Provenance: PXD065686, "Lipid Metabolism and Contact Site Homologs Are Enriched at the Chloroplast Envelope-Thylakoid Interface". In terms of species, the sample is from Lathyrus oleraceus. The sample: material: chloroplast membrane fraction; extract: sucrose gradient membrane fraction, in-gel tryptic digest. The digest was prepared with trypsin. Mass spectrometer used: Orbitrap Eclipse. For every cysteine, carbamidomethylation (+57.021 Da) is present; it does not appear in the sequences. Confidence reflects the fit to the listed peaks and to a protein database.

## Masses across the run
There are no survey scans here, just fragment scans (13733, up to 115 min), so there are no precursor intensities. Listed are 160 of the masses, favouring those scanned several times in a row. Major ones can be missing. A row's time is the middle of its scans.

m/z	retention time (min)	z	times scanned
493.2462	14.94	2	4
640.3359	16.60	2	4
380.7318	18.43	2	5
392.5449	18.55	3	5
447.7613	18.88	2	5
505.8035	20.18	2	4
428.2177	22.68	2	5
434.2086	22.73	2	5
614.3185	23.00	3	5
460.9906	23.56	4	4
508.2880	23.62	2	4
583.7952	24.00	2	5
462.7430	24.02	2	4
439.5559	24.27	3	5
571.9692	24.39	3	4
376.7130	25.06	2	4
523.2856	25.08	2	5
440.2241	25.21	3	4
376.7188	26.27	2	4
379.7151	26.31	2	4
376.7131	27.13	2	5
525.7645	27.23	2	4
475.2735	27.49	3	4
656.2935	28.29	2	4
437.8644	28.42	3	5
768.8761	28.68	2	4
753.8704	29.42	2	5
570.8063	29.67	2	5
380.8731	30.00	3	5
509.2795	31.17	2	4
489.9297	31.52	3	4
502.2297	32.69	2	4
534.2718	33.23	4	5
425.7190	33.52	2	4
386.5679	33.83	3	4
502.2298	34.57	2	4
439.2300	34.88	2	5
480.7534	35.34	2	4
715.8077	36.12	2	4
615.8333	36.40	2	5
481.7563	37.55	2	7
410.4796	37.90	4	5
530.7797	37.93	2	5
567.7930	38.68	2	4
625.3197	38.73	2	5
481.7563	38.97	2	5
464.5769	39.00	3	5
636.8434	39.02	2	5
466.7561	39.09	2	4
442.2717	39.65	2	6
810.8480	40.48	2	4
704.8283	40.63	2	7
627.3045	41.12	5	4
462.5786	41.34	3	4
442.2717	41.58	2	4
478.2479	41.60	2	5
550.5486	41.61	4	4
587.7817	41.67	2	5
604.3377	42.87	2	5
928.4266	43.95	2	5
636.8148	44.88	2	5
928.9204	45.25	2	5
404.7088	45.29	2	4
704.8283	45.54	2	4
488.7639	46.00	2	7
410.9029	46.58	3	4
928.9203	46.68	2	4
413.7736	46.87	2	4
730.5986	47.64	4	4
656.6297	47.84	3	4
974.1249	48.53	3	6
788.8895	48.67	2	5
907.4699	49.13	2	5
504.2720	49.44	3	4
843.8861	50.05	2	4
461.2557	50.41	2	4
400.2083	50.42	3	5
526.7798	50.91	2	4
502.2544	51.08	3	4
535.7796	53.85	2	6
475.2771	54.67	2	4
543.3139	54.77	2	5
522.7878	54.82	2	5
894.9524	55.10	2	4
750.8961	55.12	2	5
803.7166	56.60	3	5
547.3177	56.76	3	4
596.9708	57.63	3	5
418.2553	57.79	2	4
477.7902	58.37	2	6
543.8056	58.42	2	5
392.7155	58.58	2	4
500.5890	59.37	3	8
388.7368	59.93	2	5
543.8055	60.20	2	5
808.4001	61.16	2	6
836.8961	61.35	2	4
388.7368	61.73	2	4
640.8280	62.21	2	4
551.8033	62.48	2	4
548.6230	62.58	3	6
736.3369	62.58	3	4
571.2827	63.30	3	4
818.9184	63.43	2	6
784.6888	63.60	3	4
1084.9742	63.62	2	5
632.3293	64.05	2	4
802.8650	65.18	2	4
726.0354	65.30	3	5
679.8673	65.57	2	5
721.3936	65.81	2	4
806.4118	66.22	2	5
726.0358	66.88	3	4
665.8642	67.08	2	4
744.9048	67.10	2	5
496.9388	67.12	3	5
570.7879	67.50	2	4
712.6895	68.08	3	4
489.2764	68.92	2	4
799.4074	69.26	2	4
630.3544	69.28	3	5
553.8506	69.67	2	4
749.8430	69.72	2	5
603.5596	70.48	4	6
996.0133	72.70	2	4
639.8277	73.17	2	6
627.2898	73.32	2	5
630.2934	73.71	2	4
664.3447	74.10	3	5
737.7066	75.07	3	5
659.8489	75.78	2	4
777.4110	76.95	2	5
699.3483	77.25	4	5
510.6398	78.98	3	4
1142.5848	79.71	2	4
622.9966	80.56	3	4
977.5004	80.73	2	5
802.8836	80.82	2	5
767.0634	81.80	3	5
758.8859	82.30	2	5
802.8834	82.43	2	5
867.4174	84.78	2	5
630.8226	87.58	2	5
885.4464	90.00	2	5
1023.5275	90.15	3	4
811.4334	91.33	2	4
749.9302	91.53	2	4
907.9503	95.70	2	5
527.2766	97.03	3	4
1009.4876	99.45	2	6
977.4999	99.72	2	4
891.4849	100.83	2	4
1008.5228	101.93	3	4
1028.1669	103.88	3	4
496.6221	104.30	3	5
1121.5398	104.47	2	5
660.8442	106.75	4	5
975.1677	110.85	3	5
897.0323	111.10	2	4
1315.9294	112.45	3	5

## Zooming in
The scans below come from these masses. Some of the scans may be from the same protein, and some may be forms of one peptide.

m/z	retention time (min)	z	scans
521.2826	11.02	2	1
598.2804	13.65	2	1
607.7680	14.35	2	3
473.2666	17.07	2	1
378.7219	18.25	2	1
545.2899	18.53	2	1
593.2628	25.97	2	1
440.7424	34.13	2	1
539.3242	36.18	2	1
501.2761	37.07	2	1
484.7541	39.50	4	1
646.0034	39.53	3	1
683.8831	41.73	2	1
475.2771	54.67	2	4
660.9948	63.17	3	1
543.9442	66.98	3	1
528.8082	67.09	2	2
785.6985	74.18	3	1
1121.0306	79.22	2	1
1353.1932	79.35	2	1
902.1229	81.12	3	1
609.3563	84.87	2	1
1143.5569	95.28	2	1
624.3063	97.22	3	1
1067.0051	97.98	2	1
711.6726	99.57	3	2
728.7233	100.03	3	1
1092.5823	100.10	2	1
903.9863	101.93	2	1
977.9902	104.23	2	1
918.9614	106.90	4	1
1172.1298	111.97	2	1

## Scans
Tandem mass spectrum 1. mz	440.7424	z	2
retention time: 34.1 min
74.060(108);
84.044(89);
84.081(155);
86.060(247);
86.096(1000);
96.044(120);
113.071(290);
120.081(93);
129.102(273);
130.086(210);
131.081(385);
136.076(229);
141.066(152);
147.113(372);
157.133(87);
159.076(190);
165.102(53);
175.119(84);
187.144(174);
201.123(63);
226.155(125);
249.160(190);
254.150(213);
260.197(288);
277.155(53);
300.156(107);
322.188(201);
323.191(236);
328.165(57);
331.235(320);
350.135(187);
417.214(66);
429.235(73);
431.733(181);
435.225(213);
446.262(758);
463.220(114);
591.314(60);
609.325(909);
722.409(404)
Peak assignments:
147.113 → y1
260.197 → y2
331.235 → y3
446.262 → y4
609.325 → y5
722.409 → y6
159.076 → b2
435.225 → b4
129.102 → y1-H2O
130.086 → y1-NH3
429.235 → y4-NH3
141.066 → b2-H2O
254.150 → b3-H2O
417.214 → b4-H2O
131.081 → a2
249.160 → internal-LY-CO
277.155 → internal-LY
300.156 → internal-N(+0.98)AI
350.135 → internal-YN(+0.98)A
463.220 → internal-LYN(+0.98)A
74.060 → Imm-T
84.081 → Imm-K-NH3
86.096 → Imm-L/I
136.076 → Imm-Y
Likeliest peptide: GTLYN(+0.98)AIK
Conf.: very strong
Source protein: Thylakoid lumenal 29 kDa protein (KIW84_022219, A0A9D4YA34)

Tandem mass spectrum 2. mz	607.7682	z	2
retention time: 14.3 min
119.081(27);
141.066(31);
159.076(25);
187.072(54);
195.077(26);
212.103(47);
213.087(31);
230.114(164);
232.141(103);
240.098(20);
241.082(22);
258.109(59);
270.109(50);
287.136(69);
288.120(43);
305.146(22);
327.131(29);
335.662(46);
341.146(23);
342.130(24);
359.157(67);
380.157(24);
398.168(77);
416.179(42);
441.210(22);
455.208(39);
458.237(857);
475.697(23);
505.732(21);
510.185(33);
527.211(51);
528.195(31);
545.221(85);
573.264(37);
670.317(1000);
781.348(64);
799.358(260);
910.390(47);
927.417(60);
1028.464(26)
Peak assignments:
232.141 → y2
458.237 → y4
573.264 → y5
287.136 → y5²⁺
670.317 → y6
335.662 → y6²⁺
799.358 → y7
927.417 → y8
1028.464 → y9
187.072 → b2
288.120 → b3
416.179 → b4
545.221 → b5
441.210 → y4-NH3
781.348 → y7-H2O
910.390 → y8-NH3
455.208 → y8-H2O²⁺
505.732 → y9-H2O²⁺
270.109 → b3-H2O
398.168 → b4-H2O
527.211 → b5-H2O
528.195 → b5-NH3
159.076 → a2
212.103 → internal-TQ-H2O
213.087 → internal-PD
230.114 → internal-TQ
240.098 → internal-QE-H2O
258.109 → internal-QE
341.146 → internal-TQE-H2O
342.130 → internal-EPD
359.157 → internal-TQE
Likeliest peptide: ADTQEPDPEGR
Conf.: very strong
Source protein: Thylakoid lumenal 29 kDa protein (KIW84_022219, A0A9D4YA34)

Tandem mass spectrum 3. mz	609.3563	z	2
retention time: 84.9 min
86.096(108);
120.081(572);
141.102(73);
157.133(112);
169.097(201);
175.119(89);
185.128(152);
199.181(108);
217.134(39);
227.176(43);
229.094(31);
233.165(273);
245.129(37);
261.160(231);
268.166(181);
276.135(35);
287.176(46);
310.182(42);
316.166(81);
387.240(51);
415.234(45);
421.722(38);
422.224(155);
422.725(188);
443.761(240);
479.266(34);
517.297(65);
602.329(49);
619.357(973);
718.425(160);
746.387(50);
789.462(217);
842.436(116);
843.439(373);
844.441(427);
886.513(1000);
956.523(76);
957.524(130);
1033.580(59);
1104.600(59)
Peak assignments:
175.119 → y1
619.357 → y5
310.182 → y5²⁺
718.425 → y6
789.462 → y7
886.513 → y8
443.761 → y8²⁺
1033.580 → y9
517.297 → y9²⁺
185.128 → b2
602.329 → y5-NH3
157.133 → a2
141.102 → internal-PA-CO
169.097 → internal-PA
217.134 → internal-FP-CO
245.129 → internal-FP
268.166 → internal-PAV
316.166 → internal-AFP
415.234 → internal-FPAV
86.096 → Imm-L/I
120.081 → Imm-F
Likeliest peptide: LAFPAVPIYAR
Conf.: very strong
Source protein: K(+) efflux antiporter 3 (KIW84_072687, A0A9D4VLY1)

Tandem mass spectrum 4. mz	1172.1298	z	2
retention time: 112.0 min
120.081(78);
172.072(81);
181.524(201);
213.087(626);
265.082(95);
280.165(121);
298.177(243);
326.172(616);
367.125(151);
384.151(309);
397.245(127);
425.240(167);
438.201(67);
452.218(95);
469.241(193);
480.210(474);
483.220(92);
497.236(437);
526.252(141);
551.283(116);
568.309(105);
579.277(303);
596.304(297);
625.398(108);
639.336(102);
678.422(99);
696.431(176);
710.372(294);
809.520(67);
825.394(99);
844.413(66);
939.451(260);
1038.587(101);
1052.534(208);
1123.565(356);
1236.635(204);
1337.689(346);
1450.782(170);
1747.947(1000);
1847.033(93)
Peak assignments:
526.252 → y4
639.336 → y5
710.372 → y6
825.394 → y7
939.451 → y8
1052.534 → y9
1123.565 → y10
1236.635 → y11
1337.689 → y12
1450.782 → y13
1747.947 → y16
1847.033 → y17
172.072 → b2
384.151 → b4
497.236 → b5
596.304 → b6
367.125 → b4-NH3
480.210 → b5-NH3
579.277 → b6-NH3
469.241 → a5
568.309 → a6
213.087 → internal-PD
280.165 → internal-PSL-H2O
298.177 → internal-PSL
326.172 → internal-PDI
397.245 → internal-IVPS
425.240 → internal-PDIV
Likeliest peptide: GNPDIVPSLLTLAINDALTYDK
Conf.: very strong
Source protein: Thylakoid lumenal 29 kDa protein (KIW84_022219, A0A9D4YA34)

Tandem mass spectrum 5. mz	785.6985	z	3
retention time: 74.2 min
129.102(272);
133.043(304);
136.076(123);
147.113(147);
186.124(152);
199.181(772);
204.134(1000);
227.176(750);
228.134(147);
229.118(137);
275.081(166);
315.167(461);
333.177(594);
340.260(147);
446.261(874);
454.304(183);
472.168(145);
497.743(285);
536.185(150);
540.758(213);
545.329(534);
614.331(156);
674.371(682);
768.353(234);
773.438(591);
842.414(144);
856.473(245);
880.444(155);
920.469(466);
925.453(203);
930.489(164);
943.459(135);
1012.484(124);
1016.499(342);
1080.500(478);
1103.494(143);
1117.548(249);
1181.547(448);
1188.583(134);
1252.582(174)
Peak assignments:
147.113 → y1
204.134 → y2
333.177 → y3
446.261 → y4
545.329 → y5
674.371 → y6
773.438 → y7
920.469 → y8
1080.500 → y9
540.758 → y9²⁺
1181.547 → y10
1252.582 → y11
227.176 → b2
340.260 → b3
454.304 → b4
614.331 → b5
842.414 → b9
943.459 → b10
1103.494 → b11
129.102 → y1-H2O
186.124 → y2-H2O
315.167 → y3-H2O
856.473 → y8-CH4SO
1117.548 → y10-CH4SO
1188.583 → y11-CH4SO
925.453 → b10-H2O
199.181 → a2
228.134 → internal-LN
229.118 → internal-VE
275.081 → internal-NC
536.185 → internal-CM(+15.99)VE
133.043 → Imm-C(cam)
Likeliest peptide: ILLNCGGGGTCATCM(+15.99)VEVLEGK
Conf.: very strong
Source protein: Photosynthetic NDH subunit of subcomplex B 3 (KIW84_058175, A0A9D4X5N7)

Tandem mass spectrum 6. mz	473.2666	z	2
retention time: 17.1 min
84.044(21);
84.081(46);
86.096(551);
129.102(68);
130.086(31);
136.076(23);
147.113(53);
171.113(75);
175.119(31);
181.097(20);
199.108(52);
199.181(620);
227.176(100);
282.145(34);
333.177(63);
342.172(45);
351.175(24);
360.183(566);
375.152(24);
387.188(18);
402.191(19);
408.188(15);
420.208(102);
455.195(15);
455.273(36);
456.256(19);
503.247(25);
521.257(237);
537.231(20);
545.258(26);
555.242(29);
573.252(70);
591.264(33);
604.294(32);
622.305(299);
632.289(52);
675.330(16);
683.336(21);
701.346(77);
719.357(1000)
Peak assignments:
147.113 → y1
333.177 → y3
420.208 → y4
521.257 → y5
622.305 → y6
719.357 → y7
360.183 → y7²⁺
227.176 → b2
129.102 → y1-H2O
130.086 → y1-NH3
503.247 → y5-H2O
604.294 → y6-H2O
701.346 → y7-H2O
351.175 → y7-H2O²⁺
199.181 → a2
171.113 → internal-PT-CO
181.097 → internal-PT-H2O
199.108 → internal-PT
375.152 → internal-TSGE
387.188 → internal-PTTS
573.252 → internal-PTTSGE
84.044 → Imm-E-H2O
84.081 → Imm-K-NH3
86.096 → Imm-L/I
Likeliest peptide: IIPTTSGEK
Conf.: very strong
Source protein: Photosystem I assembly protein Ycf3 (ycf3, D5MAH0)

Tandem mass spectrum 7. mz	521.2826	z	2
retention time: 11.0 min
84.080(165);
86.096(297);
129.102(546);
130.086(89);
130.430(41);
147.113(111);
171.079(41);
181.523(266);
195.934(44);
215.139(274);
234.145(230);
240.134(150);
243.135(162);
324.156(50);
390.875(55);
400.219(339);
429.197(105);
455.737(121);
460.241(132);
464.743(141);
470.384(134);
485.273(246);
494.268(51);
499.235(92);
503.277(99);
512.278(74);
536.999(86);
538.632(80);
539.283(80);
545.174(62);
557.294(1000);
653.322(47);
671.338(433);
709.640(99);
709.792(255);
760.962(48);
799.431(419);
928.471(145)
Peak assignments:
147.113 → y1
234.145 → y2
460.241 → y4
557.294 → y5
671.338 → y6
799.431 → y7
400.219 → y7²⁺
928.471 → y8
464.743 → y8²⁺
243.135 → b2
485.273 → b4
129.102 → y1-H2O
130.086 → y1-NH3
539.283 → y5-H2O
653.322 → y6-H2O
455.737 → y8-H2O²⁺
215.139 → a2
512.278 → prec-H2O²⁺
324.156 → internal-PPE
84.080 → Imm-K-NH3
86.096 → Imm-L/I
Likeliest peptide: IEKNPPESK
Conf.: very strong
Source protein: (S)-ureidoglycine aminohydrolase cupin domain-containing protein (KIW84_063535, A0A9D4WBI4)

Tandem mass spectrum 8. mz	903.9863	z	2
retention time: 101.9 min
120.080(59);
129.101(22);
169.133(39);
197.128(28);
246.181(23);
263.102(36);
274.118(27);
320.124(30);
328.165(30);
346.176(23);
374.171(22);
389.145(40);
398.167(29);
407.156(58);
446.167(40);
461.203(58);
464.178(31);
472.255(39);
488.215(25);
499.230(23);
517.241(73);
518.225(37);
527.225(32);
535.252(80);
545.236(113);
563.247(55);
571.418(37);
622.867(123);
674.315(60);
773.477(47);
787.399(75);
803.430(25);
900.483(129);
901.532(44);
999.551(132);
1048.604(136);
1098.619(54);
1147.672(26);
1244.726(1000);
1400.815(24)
Peak assignments:
246.181 → y2
571.418 → y5
773.477 → y7
901.532 → y8
1048.604 → y9
1147.672 → y10
1244.726 → y11
622.867 → y11²⁺
1400.815 → y13
407.156 → b4
464.178 → b5
563.247 → b6
129.101 → y1-H2O
274.118 → b3-H2O
389.145 → b4-H2O
446.167 → b5-H2O
545.236 → b6-H2O
535.252 → a6
169.133 → internal-VP-CO
197.128 → internal-VP
263.102 → internal-FD
320.124 → internal-FDG
472.255 → internal-PVFQ
674.315 → internal-PVFQSD
120.080 → Imm-F
Likeliest peptide: GSFDGVPVFQSDLLVVK
Conf.: very strong
Source protein: Protein TIC 22, chloroplastic (TIC22, Q9ZST9)

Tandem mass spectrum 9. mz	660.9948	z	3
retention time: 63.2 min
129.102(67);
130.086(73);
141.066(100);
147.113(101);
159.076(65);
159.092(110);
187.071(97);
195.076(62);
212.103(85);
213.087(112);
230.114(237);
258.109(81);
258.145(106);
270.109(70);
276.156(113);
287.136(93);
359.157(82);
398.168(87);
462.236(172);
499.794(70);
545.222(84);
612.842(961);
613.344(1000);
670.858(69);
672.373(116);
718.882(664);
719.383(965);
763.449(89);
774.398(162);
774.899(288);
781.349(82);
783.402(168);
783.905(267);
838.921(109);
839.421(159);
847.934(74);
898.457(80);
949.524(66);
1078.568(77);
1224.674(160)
Relative to scan 2, the neutral mass is about 766.44 Da heavier. Shared peaks include scan 2's b2 and b5. Shifted by that mass, divided by the ion's charge: scan 2's y4 to 1224.674 (y10 here), y6²⁺ to 718.882 (y12²⁺ here).
Peak assignments:
147.113 → y1
276.156 → y2
462.236 → y3
672.373 → y5
499.794 → y8²⁺
1224.674 → y10
612.842 → y10²⁺
718.882 → y12²⁺
783.402 → y13²⁺
187.071 → b2
545.222 → b5
129.102 → y1-H2O
130.086 → y1-NH3
258.145 → y2-H2O
774.398 → y13-H2O²⁺
838.921 → y14-NH3²⁺
270.109 → b3-H2O
398.168 → b4-H2O
159.076 → a2
212.103 → internal-TQ-H2O
213.087 → internal-PD
230.114 → internal-TQ
258.109 → internal-QE
359.157 → internal-TQE
159.092 → Imm-W
613.344 → y10²⁺ M+1
719.383 → y12²⁺ M+1
774.899 → y13-H2O²⁺ M+1
783.905 → y13²⁺ M+1
839.421 → y14-NH3²⁺ M+1
Likeliest peptide: ADTQEPDPEGRIPIWEK
Conf.: very strong
Source protein: Thylakoid lumenal 29 kDa protein (KIW84_022219, A0A9D4YA34)

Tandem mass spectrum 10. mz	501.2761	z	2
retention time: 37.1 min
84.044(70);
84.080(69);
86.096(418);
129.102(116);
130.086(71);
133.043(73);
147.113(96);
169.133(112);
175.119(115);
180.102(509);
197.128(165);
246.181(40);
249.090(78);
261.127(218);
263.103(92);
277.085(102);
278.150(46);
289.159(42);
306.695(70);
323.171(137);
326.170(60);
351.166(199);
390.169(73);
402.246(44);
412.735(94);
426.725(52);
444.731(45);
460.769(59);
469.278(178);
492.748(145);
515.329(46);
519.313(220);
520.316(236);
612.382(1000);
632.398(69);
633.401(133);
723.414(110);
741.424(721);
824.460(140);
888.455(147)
Peak assignments:
175.119 → y1
402.246 → y3
515.329 → y4
612.382 → y5
306.695 → y5²⁺
741.424 → y6
888.455 → y7
444.731 → y7²⁺
261.127 → b2
390.169 → b3
723.414 → y6-H2O
824.460 → y7-CH4SO
412.735 → y7-CH4SO²⁺
197.128 → b2-CH4SO
326.170 → b3-CH4SO
469.278 → prec-CH4SO²⁺
249.090 → internal-M(+15.99)E-CO
277.085 → internal-M(+15.99)E
84.044 → Imm-E-H2O
86.096 → Imm-L/I
Likeliest peptide: IM(+15.99)EPLQVR
Conf.: very strong
Source protein: K(+) efflux antiporter 3 (KIW84_072687, A0A9D4VLY1)

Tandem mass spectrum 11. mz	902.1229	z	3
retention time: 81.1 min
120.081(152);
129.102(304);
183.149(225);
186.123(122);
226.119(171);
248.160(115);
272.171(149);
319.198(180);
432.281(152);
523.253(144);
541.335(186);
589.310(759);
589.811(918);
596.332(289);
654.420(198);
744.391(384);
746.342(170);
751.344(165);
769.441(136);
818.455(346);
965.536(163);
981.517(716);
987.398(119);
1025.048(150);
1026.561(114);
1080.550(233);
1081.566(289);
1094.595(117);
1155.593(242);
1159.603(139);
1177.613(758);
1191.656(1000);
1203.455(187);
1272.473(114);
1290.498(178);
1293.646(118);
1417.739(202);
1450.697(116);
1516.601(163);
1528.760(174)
Peak assignments:
248.160 → y2
319.198 → y3
432.281 → y4
965.536 → y9
1080.550 → y10
1177.613 → y11
589.310 → y11²⁺
1450.697 → y14
541.335 → b5
654.420 → b6
769.441 → b7
1026.561 → b9
1155.593 → b10
129.102 → y1-H2O
1159.603 → y11-H2O
120.081 → Imm-F
589.811 → y11²⁺ M+1
Likeliest peptide: LGKLEIDQEEVGTDPN(+0.98)GTEFVIATK
Conf.: very strong
Source protein: PPIase cyclophilin-type domain-containing protein (KIW84_041491, A0A9D4XD10)

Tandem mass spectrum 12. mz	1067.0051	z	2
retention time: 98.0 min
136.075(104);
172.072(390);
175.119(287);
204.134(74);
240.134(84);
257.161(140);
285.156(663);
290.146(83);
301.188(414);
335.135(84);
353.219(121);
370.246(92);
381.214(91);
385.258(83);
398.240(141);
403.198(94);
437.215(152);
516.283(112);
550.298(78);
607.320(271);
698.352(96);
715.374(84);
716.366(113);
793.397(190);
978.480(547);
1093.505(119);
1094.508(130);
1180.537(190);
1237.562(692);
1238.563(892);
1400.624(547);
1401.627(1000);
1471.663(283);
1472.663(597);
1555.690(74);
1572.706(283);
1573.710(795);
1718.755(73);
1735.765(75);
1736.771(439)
Peak assignments:
175.119 → y1
290.146 → y2
437.215 → y3
550.298 → y4
607.320 → y5
793.397 → y6
978.480 → y8
1093.505 → y9
1180.537 → y10
1237.562 → y11
1400.624 → y12
1471.663 → y13
1572.706 → y14
1735.765 → y15
172.072 → b2
285.156 → b3
398.240 → b4
1555.690 → y14-NH3
1718.755 → y15-NH3
381.214 → b4-NH3
715.374 → b7-H2O
716.366 → b7-NH3
257.161 → a3
370.246 → a4
136.075 → Imm-Y
1094.508 → y9 M+1
1238.563 → y11 M+1
Likeliest peptide: GNLLYTAYGSN(+0.98)GQWGLFDR
Conf.: very strong
Source protein: Thylakoid lumenal 29 kDa protein (KIW84_022219, A0A9D4YA34)

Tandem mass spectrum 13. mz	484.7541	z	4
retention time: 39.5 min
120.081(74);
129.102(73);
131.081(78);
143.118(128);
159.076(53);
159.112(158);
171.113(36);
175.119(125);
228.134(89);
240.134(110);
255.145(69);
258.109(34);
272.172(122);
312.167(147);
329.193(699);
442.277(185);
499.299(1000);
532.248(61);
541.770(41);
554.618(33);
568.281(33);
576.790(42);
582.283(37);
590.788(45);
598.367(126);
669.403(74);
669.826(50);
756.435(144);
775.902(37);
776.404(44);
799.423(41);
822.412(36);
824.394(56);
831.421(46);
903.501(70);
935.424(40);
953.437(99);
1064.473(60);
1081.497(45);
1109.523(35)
Peak assignments:
175.119 → y1
272.172 → y2
329.193 → y3
442.277 → y4
499.299 → y5
598.367 → y6
669.403 → y7
756.435 → y8
903.501 → y9
775.902 → y14²⁺
159.076 → b2
590.788 → b10²⁺
669.826 → b12²⁺
255.145 → y2-NH3
312.167 → y3-NH3
831.421 → y15-NH3²⁺
240.134 → b3-H2O
131.081 → a2
143.118 → internal-AV-CO
171.113 → internal-AV
228.134 → internal-VQ
258.109 → internal-QE
120.081 → Imm-F
776.404 → y14²⁺ M+1
Likeliest peptide: ASVQEM(+15.99)KDKFSAVGLGPR
Conf.: very strong
Source protein: Thylakoid lumenal 29 kDa protein (KIW84_022219, A0A9D4YA34)

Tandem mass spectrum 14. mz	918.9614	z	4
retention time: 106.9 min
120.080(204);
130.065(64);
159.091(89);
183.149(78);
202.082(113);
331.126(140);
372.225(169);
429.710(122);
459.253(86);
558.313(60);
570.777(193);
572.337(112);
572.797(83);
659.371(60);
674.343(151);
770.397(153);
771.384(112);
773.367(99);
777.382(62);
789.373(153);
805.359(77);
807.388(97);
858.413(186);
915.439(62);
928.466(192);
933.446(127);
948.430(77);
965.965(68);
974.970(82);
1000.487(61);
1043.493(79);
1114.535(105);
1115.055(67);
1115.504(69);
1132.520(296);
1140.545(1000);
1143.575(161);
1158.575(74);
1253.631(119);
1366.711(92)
Peak assignments:
459.253 → y3
558.313 → y4
770.397 → y6
928.466 → y8
1043.493 → y9
1140.545 → y10
570.777 → y10²⁺
1253.631 → y11
1366.711 → y12
202.082 → b2
331.126 → b3
1132.520 → b10
120.080 → Imm-F
Likeliest peptide: NSEITESNKEPPSVGFAFVSSVLLPDGTPDVHFR
Conf.: strong
Source protein: Photosynthetic NDH subunit of subcomplex B 3 (KIW84_058175, A0A9D4X5N7)

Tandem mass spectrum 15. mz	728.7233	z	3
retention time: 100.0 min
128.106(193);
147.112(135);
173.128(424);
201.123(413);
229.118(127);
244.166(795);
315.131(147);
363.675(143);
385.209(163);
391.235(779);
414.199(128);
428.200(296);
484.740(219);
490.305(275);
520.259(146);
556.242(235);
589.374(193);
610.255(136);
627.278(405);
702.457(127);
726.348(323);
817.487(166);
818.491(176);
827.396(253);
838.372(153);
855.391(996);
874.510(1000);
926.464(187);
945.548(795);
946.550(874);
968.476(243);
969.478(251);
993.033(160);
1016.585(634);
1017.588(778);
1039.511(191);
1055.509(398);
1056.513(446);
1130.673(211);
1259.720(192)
Peak assignments:
147.112 → y1
244.166 → y2
391.235 → y3
490.305 → y4
589.374 → y5
702.457 → y6
817.487 → y7
874.510 → y8
945.548 → y9
1016.585 → y10
201.123 → b2
385.209 → b4
827.396 → b9
926.464 → b10
1055.509 → b11
173.128 → a2
229.118 → internal-VE
315.131 → internal-ANE
414.199 → internal-NEAV
556.242 → internal-PSGANE
946.550 → y9 M+1
1017.588 → y10 M+1
1056.513 → b11 M+1
Likeliest peptide: VTPSGANEAVEIAAGDLVVFPK
Conf.: very strong
Source protein: (S)-ureidoglycine aminohydrolase cupin domain-containing protein (KIW84_063535, A0A9D4WBI4)

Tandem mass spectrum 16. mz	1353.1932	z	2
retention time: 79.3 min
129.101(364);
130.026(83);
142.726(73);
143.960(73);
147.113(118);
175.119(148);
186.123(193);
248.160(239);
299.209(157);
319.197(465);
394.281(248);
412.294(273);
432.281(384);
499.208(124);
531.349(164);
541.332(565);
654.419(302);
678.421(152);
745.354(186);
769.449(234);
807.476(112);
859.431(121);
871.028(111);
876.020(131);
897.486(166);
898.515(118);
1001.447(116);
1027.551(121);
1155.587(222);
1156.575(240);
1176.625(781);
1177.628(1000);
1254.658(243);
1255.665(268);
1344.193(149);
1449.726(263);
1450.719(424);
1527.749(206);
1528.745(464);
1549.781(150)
Peak assignments:
147.113 → y1
248.160 → y2
319.197 → y3
432.281 → y4
531.349 → y5
678.421 → y6
1176.625 → y11
1449.726 → y14
299.209 → b3
412.294 → b4
541.332 → b5
654.419 → b6
769.449 → b7
1155.587 → b10
1254.658 → b11
1527.749 → b14
129.101 → y1-H2O
394.281 → b4-H2O
186.123 → internal-GK
1177.628 → y11 M+1
1255.665 → b11 M+1
1450.719 → y14 M+1
1528.745 → b14 M+1
Likeliest peptide: LGKLEIDQEEVGTDPNGTEFVIATK isolated at M+2
Conf.: very strong
Source protein: PPIase cyclophilin-type domain-containing protein (KIW84_041491, A0A9D4XD10)

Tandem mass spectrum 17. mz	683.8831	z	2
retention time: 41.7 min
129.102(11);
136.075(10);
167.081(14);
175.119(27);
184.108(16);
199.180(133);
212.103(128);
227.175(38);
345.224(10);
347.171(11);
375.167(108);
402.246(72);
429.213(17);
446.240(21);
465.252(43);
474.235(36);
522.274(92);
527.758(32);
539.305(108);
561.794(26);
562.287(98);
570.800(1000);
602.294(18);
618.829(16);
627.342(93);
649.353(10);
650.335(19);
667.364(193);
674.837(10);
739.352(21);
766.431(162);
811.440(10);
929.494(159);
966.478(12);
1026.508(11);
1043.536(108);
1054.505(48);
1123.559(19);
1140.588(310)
Peak assignments:
175.119 → y1
345.224 → y3
402.246 → y4
539.305 → y5
667.364 → y6
766.431 → y7
929.494 → y8
465.252 → y8²⁺
1043.536 → y9
522.274 → y9²⁺
1140.588 → y10
570.800 → y10²⁺
627.342 → y11²⁺
227.175 → b2
650.335 → y6-NH3
1026.508 → y9-NH3
1123.559 → y10-NH3
562.287 → y10-NH3²⁺
618.829 → y11-NH3²⁺
811.440 → b7-NH3
199.180 → a2
184.108 → internal-PN-CO
212.103 → internal-PN
375.167 → internal-PNY
474.235 → internal-PNYV
602.294 → internal-PNYVQ
739.352 → internal-PNYVQH
136.075 → Imm-Y
Likeliest peptide: ILPNYVQHGGLR
Conf.: very strong
Source protein: PPIase cyclophilin-type domain-containing protein (KIW84_041491, A0A9D4XD10)

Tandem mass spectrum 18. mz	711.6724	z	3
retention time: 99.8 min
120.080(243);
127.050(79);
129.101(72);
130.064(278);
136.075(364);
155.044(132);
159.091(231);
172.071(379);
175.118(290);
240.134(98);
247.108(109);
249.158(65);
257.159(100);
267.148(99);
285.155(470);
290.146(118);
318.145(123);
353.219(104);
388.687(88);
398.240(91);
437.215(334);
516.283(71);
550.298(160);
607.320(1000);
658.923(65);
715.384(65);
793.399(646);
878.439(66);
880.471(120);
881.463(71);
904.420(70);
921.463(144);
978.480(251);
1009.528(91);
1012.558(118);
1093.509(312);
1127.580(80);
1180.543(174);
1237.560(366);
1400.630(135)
The same neutral mass as scan 12, at another charge, but 2 min later. The peaks in common include scan 12's y4, y5, y6, y8, y9, y10, y11 and y12.
Peak assignments:
175.118 → y1
290.146 → y2
437.215 → y3
550.298 → y4
607.320 → y5
793.399 → y6
921.463 → y7
978.480 → y8
1093.509 → y9
1180.543 → y10
1237.560 → y11
1400.630 → y12
172.071 → b2
285.155 → b3
398.240 → b4
388.687 → y6-NH3²⁺
155.044 → b2-NH3
267.148 → b3-H2O
715.384 → b7-H2O
878.439 → b8-H2O
257.159 → a3
120.080 → Imm-F
136.075 → Imm-Y
159.091 → Imm-W
Likeliest peptide: GNLLYTAYGSN(+0.98)GQWGLFDR
Conf.: very strong
Source protein: Thylakoid lumenal 29 kDa protein (KIW84_022219, A0A9D4YA34)

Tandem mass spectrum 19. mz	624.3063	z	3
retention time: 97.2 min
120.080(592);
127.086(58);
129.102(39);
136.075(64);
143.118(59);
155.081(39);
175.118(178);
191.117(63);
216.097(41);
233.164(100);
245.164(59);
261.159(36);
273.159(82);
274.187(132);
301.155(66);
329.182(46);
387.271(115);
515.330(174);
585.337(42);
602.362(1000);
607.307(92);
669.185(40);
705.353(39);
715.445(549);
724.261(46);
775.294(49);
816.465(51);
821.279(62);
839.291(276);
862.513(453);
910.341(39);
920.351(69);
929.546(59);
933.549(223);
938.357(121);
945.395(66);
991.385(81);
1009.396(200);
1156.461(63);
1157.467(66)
Peak assignments:
175.118 → y1
274.187 → y2
387.271 → y3
515.330 → y4
602.362 → y5
715.445 → y6
862.513 → y7
933.549 → y8
724.261 → b7
839.291 → b8
938.357 → b9
1009.396 → b10
1156.461 → b11
585.337 → y5-NH3
775.294 → b8-CH4SO
821.279 → b8-H2O
920.351 → b9-H2O
945.395 → b10-CH4SO
991.385 → b10-H2O
143.118 → a2
216.097 → internal-SQ
233.164 → internal-FL-CO
261.159 → internal-FL
329.182 → internal-LSQ
120.080 → Imm-F
1157.467 → b11 M+1
Likeliest peptide: GLGM(+15.99)M(+15.99)SDDVAFLSQLVR
Conf.: very strong
Source protein: K(+) efflux antiporter 3 (KIW84_072687, A0A9D4VLY1)

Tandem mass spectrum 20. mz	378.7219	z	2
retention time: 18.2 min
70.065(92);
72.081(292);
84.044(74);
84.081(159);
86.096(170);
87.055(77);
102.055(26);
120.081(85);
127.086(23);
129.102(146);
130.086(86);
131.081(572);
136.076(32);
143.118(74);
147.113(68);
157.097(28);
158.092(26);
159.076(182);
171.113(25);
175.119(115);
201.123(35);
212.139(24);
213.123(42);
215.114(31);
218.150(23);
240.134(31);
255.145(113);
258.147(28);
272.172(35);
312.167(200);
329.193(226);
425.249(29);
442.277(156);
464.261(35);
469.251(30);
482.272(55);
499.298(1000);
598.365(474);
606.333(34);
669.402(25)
Compared with scan 13, this peptide measures about 1179.56 Da lighter. Recurring here: scan 13's y1, y2, y3, y4, y5, y6 and y7.
Peak assignments:
175.119 → y1
272.172 → y2
329.193 → y3
442.277 → y4
499.298 → y5
598.365 → y6
669.402 → y7
159.076 → b2
258.147 → b3
158.092 → y1-NH3
255.145 → y2-NH3
312.167 → y3-NH3
425.249 → y4-NH3
482.272 → y5-NH3
240.134 → b3-H2O
131.081 → a2
129.102 → internal-VG-CO
143.118 → internal-AV-CO
157.097 → internal-VG
171.113 → internal-AV
70.065 → Imm-P
72.081 → Imm-V
86.096 → Imm-L/I
Likeliest peptide: SAVGLGPR
Conf.: very strong
Source protein: Thylakoid lumenal 29 kDa protein (KIW84_022219, A0A9D4YA34)

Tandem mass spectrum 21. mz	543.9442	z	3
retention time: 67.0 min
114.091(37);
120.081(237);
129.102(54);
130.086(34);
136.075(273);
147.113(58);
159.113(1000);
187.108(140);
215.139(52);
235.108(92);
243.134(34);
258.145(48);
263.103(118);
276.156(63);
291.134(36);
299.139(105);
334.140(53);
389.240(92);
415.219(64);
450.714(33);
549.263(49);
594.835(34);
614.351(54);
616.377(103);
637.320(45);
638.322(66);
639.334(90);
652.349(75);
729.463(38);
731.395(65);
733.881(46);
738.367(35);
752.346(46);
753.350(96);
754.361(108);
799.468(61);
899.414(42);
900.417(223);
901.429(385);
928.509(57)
Peak assignments:
147.113 → y1
276.156 → y2
614.351 → y6
799.468 → y8
928.509 → y9
594.835 → y11²⁺
652.349 → y12²⁺
733.881 → y13²⁺
129.102 → y1-H2O
130.086 → y1-NH3
258.145 → y2-H2O
299.139 → a2
120.081 → Imm-F
136.075 → Imm-Y
Likeliest peptide: YYDFLEGKGPIAEK
Conf.: very strong
Source protein: peptidylprolyl isomerase (KIW84_050279, A0A9D4WL78)

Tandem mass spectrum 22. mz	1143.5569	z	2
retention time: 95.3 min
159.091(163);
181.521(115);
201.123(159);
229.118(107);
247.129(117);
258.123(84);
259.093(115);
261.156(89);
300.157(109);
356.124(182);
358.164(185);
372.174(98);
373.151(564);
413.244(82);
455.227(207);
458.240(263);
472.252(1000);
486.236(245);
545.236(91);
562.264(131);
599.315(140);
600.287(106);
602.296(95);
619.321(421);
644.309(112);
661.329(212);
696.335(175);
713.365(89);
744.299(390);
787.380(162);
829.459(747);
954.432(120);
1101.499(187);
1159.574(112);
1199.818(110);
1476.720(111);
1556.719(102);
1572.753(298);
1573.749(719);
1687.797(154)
Peak assignments: -
Likeliest peptide: unknown
Seems to contain ions of: WADILNPGCVNTDPIFPNNK/2 at m/z 1143.06, with b2 258.123, y2 261.156, b3 373.151, y4 472.252, b4 486.236, b5 599.315, y5 619.321, b6 713.365, y7 829.459, y10 1159.574, y14 1572.753

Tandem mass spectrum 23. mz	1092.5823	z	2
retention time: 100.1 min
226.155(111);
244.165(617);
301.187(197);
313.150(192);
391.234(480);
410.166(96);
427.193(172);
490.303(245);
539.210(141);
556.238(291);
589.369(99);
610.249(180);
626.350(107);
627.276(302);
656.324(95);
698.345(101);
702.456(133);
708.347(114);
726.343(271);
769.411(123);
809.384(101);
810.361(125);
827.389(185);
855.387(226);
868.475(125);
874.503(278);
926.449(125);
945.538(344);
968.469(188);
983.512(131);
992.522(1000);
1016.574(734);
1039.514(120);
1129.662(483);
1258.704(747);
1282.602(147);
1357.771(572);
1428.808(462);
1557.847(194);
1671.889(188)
Same neutral mass as scan 15, at another charge and at about the same time. Shared peaks include that scan's y2, y3, y4, y5, y6, y8, y9 and y10.
Peak assignments:
244.165 → y2
391.234 → y3
490.303 → y4
589.369 → y5
702.456 → y6
874.503 → y8
945.538 → y9
1016.574 → y10
1129.662 → y11
1258.704 → y12
1357.771 → y13
1428.808 → y14
1557.847 → y15
1671.889 → y16
992.522 → y20²⁺
827.389 → b9
926.449 → b10
226.155 → y2-H2O
983.512 → y20-H2O²⁺
809.384 → b9-H2O
810.361 → b9-NH3
313.150 → internal-PSGA
427.193 → internal-PSGAN
556.238 → internal-PSGANE
Likeliest peptide: VTPSGANEAVEIAAGDLVVFPK
Conf.: very strong
Source protein: (S)-ureidoglycine aminohydrolase cupin domain-containing protein (KIW84_063535, A0A9D4WBI4)

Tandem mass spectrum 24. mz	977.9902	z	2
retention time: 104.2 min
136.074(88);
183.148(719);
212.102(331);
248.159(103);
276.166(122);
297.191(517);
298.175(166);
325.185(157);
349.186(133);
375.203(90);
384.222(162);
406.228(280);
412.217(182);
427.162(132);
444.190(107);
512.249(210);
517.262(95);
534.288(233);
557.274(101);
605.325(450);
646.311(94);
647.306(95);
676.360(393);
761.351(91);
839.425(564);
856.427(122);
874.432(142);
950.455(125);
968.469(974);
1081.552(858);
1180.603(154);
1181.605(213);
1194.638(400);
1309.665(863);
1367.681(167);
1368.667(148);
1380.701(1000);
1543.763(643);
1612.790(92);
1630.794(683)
Peak assignments:
248.159 → y2
406.228 → y4
534.288 → y5
605.325 → y6
676.360 → y7
839.425 → y8
968.469 → y9
1081.552 → y10
1194.638 → y11
1309.665 → y12
1380.701 → y13
1543.763 → y14
1630.794 → y15
212.102 → b3
325.185 → b4
412.217 → b5
761.351 → b8
874.432 → b9
517.262 → y5-NH3
950.455 → y9-H2O
1612.790 → y15-H2O
557.274 → b6-H2O
856.427 → b9-H2O
297.191 → a4
384.222 → a5
298.175 → internal-PIS
647.306 → internal-PISYAD
136.074 → Imm-Y
Likeliest peptide: GGPISYADLIQ(+0.98)YAAQSATK
Conf.: very strong
Source protein: Thylakoid lumenal 29 kDa protein (KIW84_022219, A0A9D4YA34)

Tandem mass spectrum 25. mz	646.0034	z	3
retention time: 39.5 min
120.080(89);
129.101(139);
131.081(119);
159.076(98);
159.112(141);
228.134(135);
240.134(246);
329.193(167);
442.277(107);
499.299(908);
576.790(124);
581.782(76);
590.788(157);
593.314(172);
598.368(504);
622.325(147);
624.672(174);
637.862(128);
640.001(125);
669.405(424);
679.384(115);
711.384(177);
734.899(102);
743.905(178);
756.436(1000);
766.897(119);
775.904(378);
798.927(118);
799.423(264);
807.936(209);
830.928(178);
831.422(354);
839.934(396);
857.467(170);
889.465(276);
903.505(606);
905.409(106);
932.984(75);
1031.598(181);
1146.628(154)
The same neutral mass as scan 13, in a different charge state and at about the same time. Recurring here: that scan's y3, y4, y5, y6, y7, y8, y9 and y14²⁺.
Peak assignments:
329.193 → y3
442.277 → y4
499.299 → y5
598.368 → y6
669.405 → y7
756.436 → y8
903.505 → y9
1031.598 → y10
1146.628 → y11
637.862 → y12²⁺
711.384 → y13²⁺
775.904 → y14²⁺
839.934 → y15²⁺
889.465 → y16²⁺
593.314 → y16³⁺
932.984 → y17²⁺
622.325 → y17³⁺
159.076 → b2
905.409 → b8
590.788 → b10²⁺
679.384 → y13-CH4SO²⁺
743.905 → y14-CH4SO²⁺
766.897 → y14-H2O²⁺
807.936 → y15-CH4SO²⁺
830.928 → y15-H2O²⁺
831.422 → y15-NH3²⁺
857.467 → y16-CH4SO²⁺
240.134 → b3-H2O
581.782 → b10-H2O²⁺
131.081 → a2
624.672 → prec-CH4SO³⁺
640.001 → prec-H2O³⁺
228.134 → internal-VQ
120.080 → Imm-F
Likeliest peptide: ASVQEM(+15.99)KDKFSAVGLGPR
Conf.: very strong
Source protein: Thylakoid lumenal 29 kDa protein (KIW84_022219, A0A9D4YA34)

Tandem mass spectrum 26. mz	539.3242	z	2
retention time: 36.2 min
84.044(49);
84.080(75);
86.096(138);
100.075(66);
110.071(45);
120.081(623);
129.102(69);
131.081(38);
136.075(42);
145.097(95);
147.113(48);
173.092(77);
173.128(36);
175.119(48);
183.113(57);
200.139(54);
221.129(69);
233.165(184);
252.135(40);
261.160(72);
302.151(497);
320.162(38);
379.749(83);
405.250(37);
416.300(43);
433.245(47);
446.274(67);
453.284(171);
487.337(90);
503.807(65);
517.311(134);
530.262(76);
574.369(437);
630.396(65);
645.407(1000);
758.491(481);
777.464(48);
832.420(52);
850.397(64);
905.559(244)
Peak assignments:
147.113 → y1
416.300 → y3
487.337 → y4
574.369 → y5
645.407 → y6
758.491 → y7
379.749 → y7²⁺
905.559 → y8
453.284 → y8²⁺
503.807 → y9²⁺
173.092 → b2
320.162 → b3
433.245 → b4
129.102 → y1-H2O
302.151 → b3-H2O
145.097 → a2
405.250 → a4
233.165 → internal-FL-CO
261.160 → internal-FL
84.080 → Imm-K-NH3
86.096 → Imm-L/I
120.081 → Imm-F
Likeliest peptide: ATFLASAIRK
Conf.: very strong
Source protein: Thylakoid lumenal 29 kDa protein (KIW84_022219, A0A9D4YA34)

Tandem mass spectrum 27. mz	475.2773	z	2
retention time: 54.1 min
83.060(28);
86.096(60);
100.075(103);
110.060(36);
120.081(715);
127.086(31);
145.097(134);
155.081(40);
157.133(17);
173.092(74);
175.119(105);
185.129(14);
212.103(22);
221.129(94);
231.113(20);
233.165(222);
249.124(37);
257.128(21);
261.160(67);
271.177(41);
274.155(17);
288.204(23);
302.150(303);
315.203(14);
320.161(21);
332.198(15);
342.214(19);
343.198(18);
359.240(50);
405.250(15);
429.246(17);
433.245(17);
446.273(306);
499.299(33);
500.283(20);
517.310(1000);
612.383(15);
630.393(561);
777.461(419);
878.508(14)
Against scan 26, the neutral mass is about 128.09 Da lighter. Shared peaks include that scan's b2, b3 and b4. Moved by the same mass: scan 26's y3 to 288.204 (y2 here), y4 to 359.240 (y3 here), y5 to 446.273 (y4 here), y6 to 517.310 (y5 here), y7 to 630.393 (y6 here).
Peak assignments:
175.119 → y1
288.204 → y2
359.240 → y3
446.273 → y4
517.310 → y5
630.393 → y6
777.461 → y7
878.508 → y8
173.092 → b2
320.161 → b3
433.245 → b4
271.177 → y2-NH3
342.214 → y3-NH3
429.246 → y4-NH3
499.299 → y5-H2O
500.283 → y5-NH3
612.383 → y6-H2O
155.081 → b2-H2O
302.150 → b3-H2O
145.097 → a2
405.250 → a4
157.133 → internal-LA-CO
185.129 → internal-LA
221.129 → internal-TF-CO
231.113 → internal-TF-H2O
233.165 → internal-FL-CO
249.124 → internal-TF
261.160 → internal-FL
332.198 → internal-FLA
343.198 → internal-LASA
86.096 → Imm-L/I
120.081 → Imm-F
Likeliest peptide: ATFLASAIR
Conf.: very strong
Source protein: Thylakoid lumenal 29 kDa protein (KIW84_022219, A0A9D4YA34)

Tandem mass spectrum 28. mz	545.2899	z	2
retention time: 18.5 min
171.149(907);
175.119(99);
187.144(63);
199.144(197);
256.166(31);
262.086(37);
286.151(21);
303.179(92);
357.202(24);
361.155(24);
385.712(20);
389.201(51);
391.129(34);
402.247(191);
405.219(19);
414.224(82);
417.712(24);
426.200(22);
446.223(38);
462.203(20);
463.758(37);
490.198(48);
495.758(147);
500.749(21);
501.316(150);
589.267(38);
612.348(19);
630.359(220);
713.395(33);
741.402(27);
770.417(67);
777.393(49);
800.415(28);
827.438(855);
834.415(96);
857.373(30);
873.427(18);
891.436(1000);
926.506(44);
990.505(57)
Peak assignments:
175.119 → y1
303.179 → y2
402.247 → y3
501.316 → y4
630.359 → y5
777.393 → y6
389.201 → y6²⁺
834.415 → y7
417.712 → y7²⁺
891.436 → y8
446.223 → y8²⁺
990.505 → y9
495.758 → y9²⁺
199.144 → b2
256.166 → b3
589.267 → b6
286.151 → y2-NH3
612.348 → y5-H2O
713.395 → y6-CH4SO
357.202 → y6-CH4SO²⁺
770.417 → y7-CH4SO
385.712 → y7-CH4SO²⁺
827.438 → y8-CH4SO
873.427 → y8-H2O
414.224 → y8-CH4SO²⁺
926.506 → y9-CH4SO
463.758 → y9-CH4SO²⁺
171.149 → a2
262.086 → internal-GGM(+15.99)
361.155 → internal-VGGM(+15.99)
391.129 → internal-GGM(+15.99)E
Likeliest peptide: VVGGM(+15.99)EVVQR
Conf.: very strong
Source protein: PPIase cyclophilin-type domain-containing protein (KIW84_041491, A0A9D4XD10)

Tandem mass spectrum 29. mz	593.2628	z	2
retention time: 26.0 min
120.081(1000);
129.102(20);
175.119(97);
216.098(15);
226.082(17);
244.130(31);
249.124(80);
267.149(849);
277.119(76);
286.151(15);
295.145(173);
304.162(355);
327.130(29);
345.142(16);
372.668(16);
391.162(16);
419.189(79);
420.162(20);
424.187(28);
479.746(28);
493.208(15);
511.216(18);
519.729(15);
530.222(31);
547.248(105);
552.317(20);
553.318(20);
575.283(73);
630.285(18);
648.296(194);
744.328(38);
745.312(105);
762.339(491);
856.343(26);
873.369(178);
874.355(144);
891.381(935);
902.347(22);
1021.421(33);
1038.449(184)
Peak assignments:
175.119 → y1
304.162 → y2
419.189 → y3
547.248 → y4
648.296 → y5
762.339 → y6
891.381 → y7
1038.449 → y8
519.729 → y8²⁺
295.145 → b2
424.187 → b3
286.151 → y2-H2O
530.222 → y4-NH3
630.285 → y5-H2O
744.328 → y6-H2O
745.312 → y6-NH3
372.668 → y6-H2O²⁺
873.369 → y7-H2O
874.355 → y7-NH3
1021.421 → y8-NH3
511.216 → y8-NH3²⁺
267.149 → a2
216.098 → internal-NT
249.124 → internal-FE-CO
277.119 → internal-FE
327.130 → internal-ENT-H2O
345.142 → internal-ENT
391.162 → internal-FEN
120.081 → Imm-F
Likeliest peptide: FFENTQDER
Conf.: very strong
Source protein: Uncharacterized protein (KIW84_035357, A0A9D5B5W8)

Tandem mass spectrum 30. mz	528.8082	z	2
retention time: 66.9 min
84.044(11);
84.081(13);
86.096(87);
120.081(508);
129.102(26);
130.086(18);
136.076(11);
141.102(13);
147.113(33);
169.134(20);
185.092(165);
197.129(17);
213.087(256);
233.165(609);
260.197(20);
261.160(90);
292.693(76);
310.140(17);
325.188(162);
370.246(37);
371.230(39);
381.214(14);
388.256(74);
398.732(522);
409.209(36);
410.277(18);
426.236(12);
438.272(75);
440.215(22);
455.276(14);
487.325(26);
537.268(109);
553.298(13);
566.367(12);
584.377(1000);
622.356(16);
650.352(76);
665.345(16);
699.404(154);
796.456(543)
Peak assignments:
147.113 → y1
260.197 → y2
388.256 → y3
487.325 → y4
584.377 → y5
292.693 → y5²⁺
699.404 → y6
796.456 → y7
398.732 → y7²⁺
455.276 → y8²⁺
261.160 → b2
129.102 → y1-H2O
130.086 → y1-NH3
370.246 → y3-H2O
371.230 → y3-NH3
233.165 → a2
169.134 → internal-PV-CO
185.092 → internal-PD-CO
197.129 → internal-PV
213.087 → internal-PD
310.140 → internal-PDP
325.188 → internal-PVQ
409.209 → internal-PDPV
438.272 → internal-PVQI
440.215 → internal-DPVQ
537.268 → internal-PDPVQ
650.352 → internal-PDPVQI
84.044 → Imm-Q-NH3
84.081 → Imm-K-NH3
86.096 → Imm-L/I
120.081 → Imm-F
Likeliest peptide: FLPDPVQIK
Conf.: very strong
Source protein: Protein TIC 22, chloroplastic (TIC22, Q9ZST9)

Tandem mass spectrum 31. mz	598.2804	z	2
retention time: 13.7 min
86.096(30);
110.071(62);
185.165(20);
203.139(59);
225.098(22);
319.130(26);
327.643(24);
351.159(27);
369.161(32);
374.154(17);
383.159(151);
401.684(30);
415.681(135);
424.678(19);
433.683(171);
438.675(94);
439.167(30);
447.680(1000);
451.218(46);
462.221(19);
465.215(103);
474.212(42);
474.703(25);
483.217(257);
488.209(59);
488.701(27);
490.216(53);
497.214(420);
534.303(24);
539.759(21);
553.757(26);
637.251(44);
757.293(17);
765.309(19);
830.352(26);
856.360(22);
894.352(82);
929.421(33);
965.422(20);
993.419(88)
Peak assignments:
203.139 → y2
225.098 → b2
490.216 → b4
637.251 → b5
319.130 → b5²⁺
765.309 → b6
383.159 → b6²⁺
894.352 → b7
447.680 → b7²⁺
993.419 → b8
497.214 → b8²⁺
553.757 → b9²⁺
374.154 → b6-H2O²⁺
830.352 → b7-CH4SO
438.675 → b7-H2O²⁺
439.167 → b7-NH3²⁺
929.421 → b8-CH4SO
488.209 → b8-H2O²⁺
488.701 → b8-NH3²⁺
462.221 → a4
965.422 → a8
86.096 → Imm-L/I
110.071 → Imm-H
Likeliest peptide: HSQHM(+15.99)QEVIA
Conf.: very strong
Source protein: Protein TIC 22, chloroplastic (TIC22, Q9ZST9)

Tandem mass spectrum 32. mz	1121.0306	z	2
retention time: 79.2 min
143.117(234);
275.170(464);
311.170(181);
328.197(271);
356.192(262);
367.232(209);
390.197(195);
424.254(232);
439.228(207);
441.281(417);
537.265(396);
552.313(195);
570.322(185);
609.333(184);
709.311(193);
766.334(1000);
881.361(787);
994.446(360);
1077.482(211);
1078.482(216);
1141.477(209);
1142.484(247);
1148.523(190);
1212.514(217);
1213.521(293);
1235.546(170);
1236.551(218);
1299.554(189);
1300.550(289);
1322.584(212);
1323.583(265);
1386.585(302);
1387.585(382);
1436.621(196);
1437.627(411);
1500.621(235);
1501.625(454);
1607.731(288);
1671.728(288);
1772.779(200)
Peak assignments: -
Likeliest peptide: none found
Seems to contain ions of: GLAGGLTGLNSSAM(+15.99)IDGGDFDGAK/2 at m/z 1120.53, with y3 275.170, b5 356.192, y4 390.197, y5 537.265, b7 570.322, y7 709.311, y8 766.334, y9 881.361, y10 994.446, y11 1141.477, y12 1212.514, y13 1299.554, y14 1386.585, y15 1500.621

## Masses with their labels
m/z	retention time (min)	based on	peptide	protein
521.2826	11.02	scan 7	IEKNPPESK	(S)-ureidoglycine aminohydrolase cupin domain-containing protein (A0A9D4WBI4)
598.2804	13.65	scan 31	HSQHM(+15.99)QEVIA	TIC22
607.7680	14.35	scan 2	ADTQEPDPEGR	Thylakoid lumenal 29 kDa protein (A0A9D4YA34)
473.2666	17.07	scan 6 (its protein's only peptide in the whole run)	IIPTTSGEK	ycf3 (rests on one peptide)
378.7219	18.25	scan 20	SAVGLGPR	Thylakoid lumenal 29 kDa protein (A0A9D4YA34)
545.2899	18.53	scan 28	VVGGM(+15.99)EVVQR	PPIase cyclophilin-type domain-containing protein (A0A9D4XD10)
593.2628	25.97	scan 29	FFENTQDER	Uncharacterized protein (A0A9D5B5W8)
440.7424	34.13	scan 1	GTLYN(+0.98)AIK	Thylakoid lumenal 29 kDa protein (A0A9D4YA34)
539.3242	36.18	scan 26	ATFLASAIRK	Thylakoid lumenal 29 kDa protein (A0A9D4YA34)
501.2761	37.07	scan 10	IM(+15.99)EPLQVR	K(+) efflux antiporter 3 (A0A9D4VLY1)
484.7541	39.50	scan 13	ASVQEM(+15.99)KDKFSAVGLGPR	Thylakoid lumenal 29 kDa protein (A0A9D4YA34)
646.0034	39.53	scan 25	ASVQEM(+15.99)KDKFSAVGLGPR	Thylakoid lumenal 29 kDa protein (A0A9D4YA34)
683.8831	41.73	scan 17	ILPNYVQHGGLR	PPIase cyclophilin-type domain-containing protein (A0A9D4XD10)
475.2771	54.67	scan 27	ATFLASAIR	Thylakoid lumenal 29 kDa protein (A0A9D4YA34)
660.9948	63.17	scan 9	ADTQEPDPEGRIPIWEK	Thylakoid lumenal 29 kDa protein (A0A9D4YA34)
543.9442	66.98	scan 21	YYDFLEGKGPIAEK	peptidylprolyl isomerase (A0A9D4WL78)
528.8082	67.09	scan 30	FLPDPVQIK	TIC22
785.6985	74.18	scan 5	ILLNCGGGGTCATCM(+15.99)VEVLEGK	Photosynthetic NDH subunit of subcomplex B 3 (A0A9D4X5N7)
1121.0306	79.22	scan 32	no label	-
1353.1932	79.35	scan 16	LGKLEIDQEEVGTDPNGTEFVIATK isolated at M+2	PPIase cyclophilin-type domain-containing protein (A0A9D4XD10)
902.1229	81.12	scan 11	LGKLEIDQEEVGTDPN(+0.98)GTEFVIATK	PPIase cyclophilin-type domain-containing protein (A0A9D4XD10)
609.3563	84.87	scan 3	LAFPAVPIYAR	K(+) efflux antiporter 3 (A0A9D4VLY1)
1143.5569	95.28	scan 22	no label	-
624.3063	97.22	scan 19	GLGM(+15.99)M(+15.99)SDDVAFLSQLVR	K(+) efflux antiporter 3 (A0A9D4VLY1)
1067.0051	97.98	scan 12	GNLLYTAYGSN(+0.98)GQWGLFDR	Thylakoid lumenal 29 kDa protein (A0A9D4YA34)
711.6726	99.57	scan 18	GNLLYTAYGSN(+0.98)GQWGLFDR	Thylakoid lumenal 29 kDa protein (A0A9D4YA34)
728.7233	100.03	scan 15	VTPSGANEAVEIAAGDLVVFPK	(S)-ureidoglycine aminohydrolase cupin domain-containing protein (A0A9D4WBI4)
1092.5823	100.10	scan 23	VTPSGANEAVEIAAGDLVVFPK	(S)-ureidoglycine aminohydrolase cupin domain-containing protein (A0A9D4WBI4)
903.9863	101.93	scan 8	GSFDGVPVFQSDLLVVK	TIC22
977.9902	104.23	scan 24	GGPISYADLIQ(+0.98)YAAQSATK	Thylakoid lumenal 29 kDa protein (A0A9D4YA34)
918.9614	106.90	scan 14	NSEITESNKEPPSVGFAFVSSVLLPDGTPDVHFR	Photosynthetic NDH subunit of subcomplex B 3 (A0A9D4X5N7)
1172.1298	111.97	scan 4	GNPDIVPSLLTLAINDALTYDK	Thylakoid lumenal 29 kDa protein (A0A9D4YA34)

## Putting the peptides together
- Scans 1, 2, 4, 9, 12, 13, 18, 20, 24, 25, 26 and 27: 10 peptides of Thylakoid lumenal 29 kDa protein (KIW84_022219, A0A9D4YA34). These scans cover residues 104-133, 178-206, 214-232 and 237-271 of its 353 residues.
- Scans 3, 10 and 19: 3 peptides of K(+) efflux antiporter 3 (KIW84_072687, A0A9D4VLY1). These scans cover residues 619-629, 665-681 and 702-709 of its 794 residues.
- Scans 5 and 14: 2 peptides of Photosynthetic NDH subunit of subcomplex B 3 (KIW84_058175, A0A9D4X5N7). These scans cover residues 42-75 and 101-122 of its 186 residues.
- Scans 7, 15 and 23: 2 peptides of (S)-ureidoglycine aminohydrolase cupin domain-containing protein (KIW84_063535, A0A9D4WBI4). These scans cover residues 50-58 and 96-117 of its 130 residues.
- Scans 8, 30 and 31: 3 peptides of Protein TIC 22, chloroplastic (TIC22, Q9ZST9). These scans cover residues 139-147, 158-174 and 243-252 of its 252 residues.
- Scans 11, 16, 17 and 28: 3 peptides of PPIase cyclophilin-type domain-containing protein (KIW84_041491, A0A9D4XD10). These scans cover residues 150-161, 223-247 and 262-271 of its 321 residues.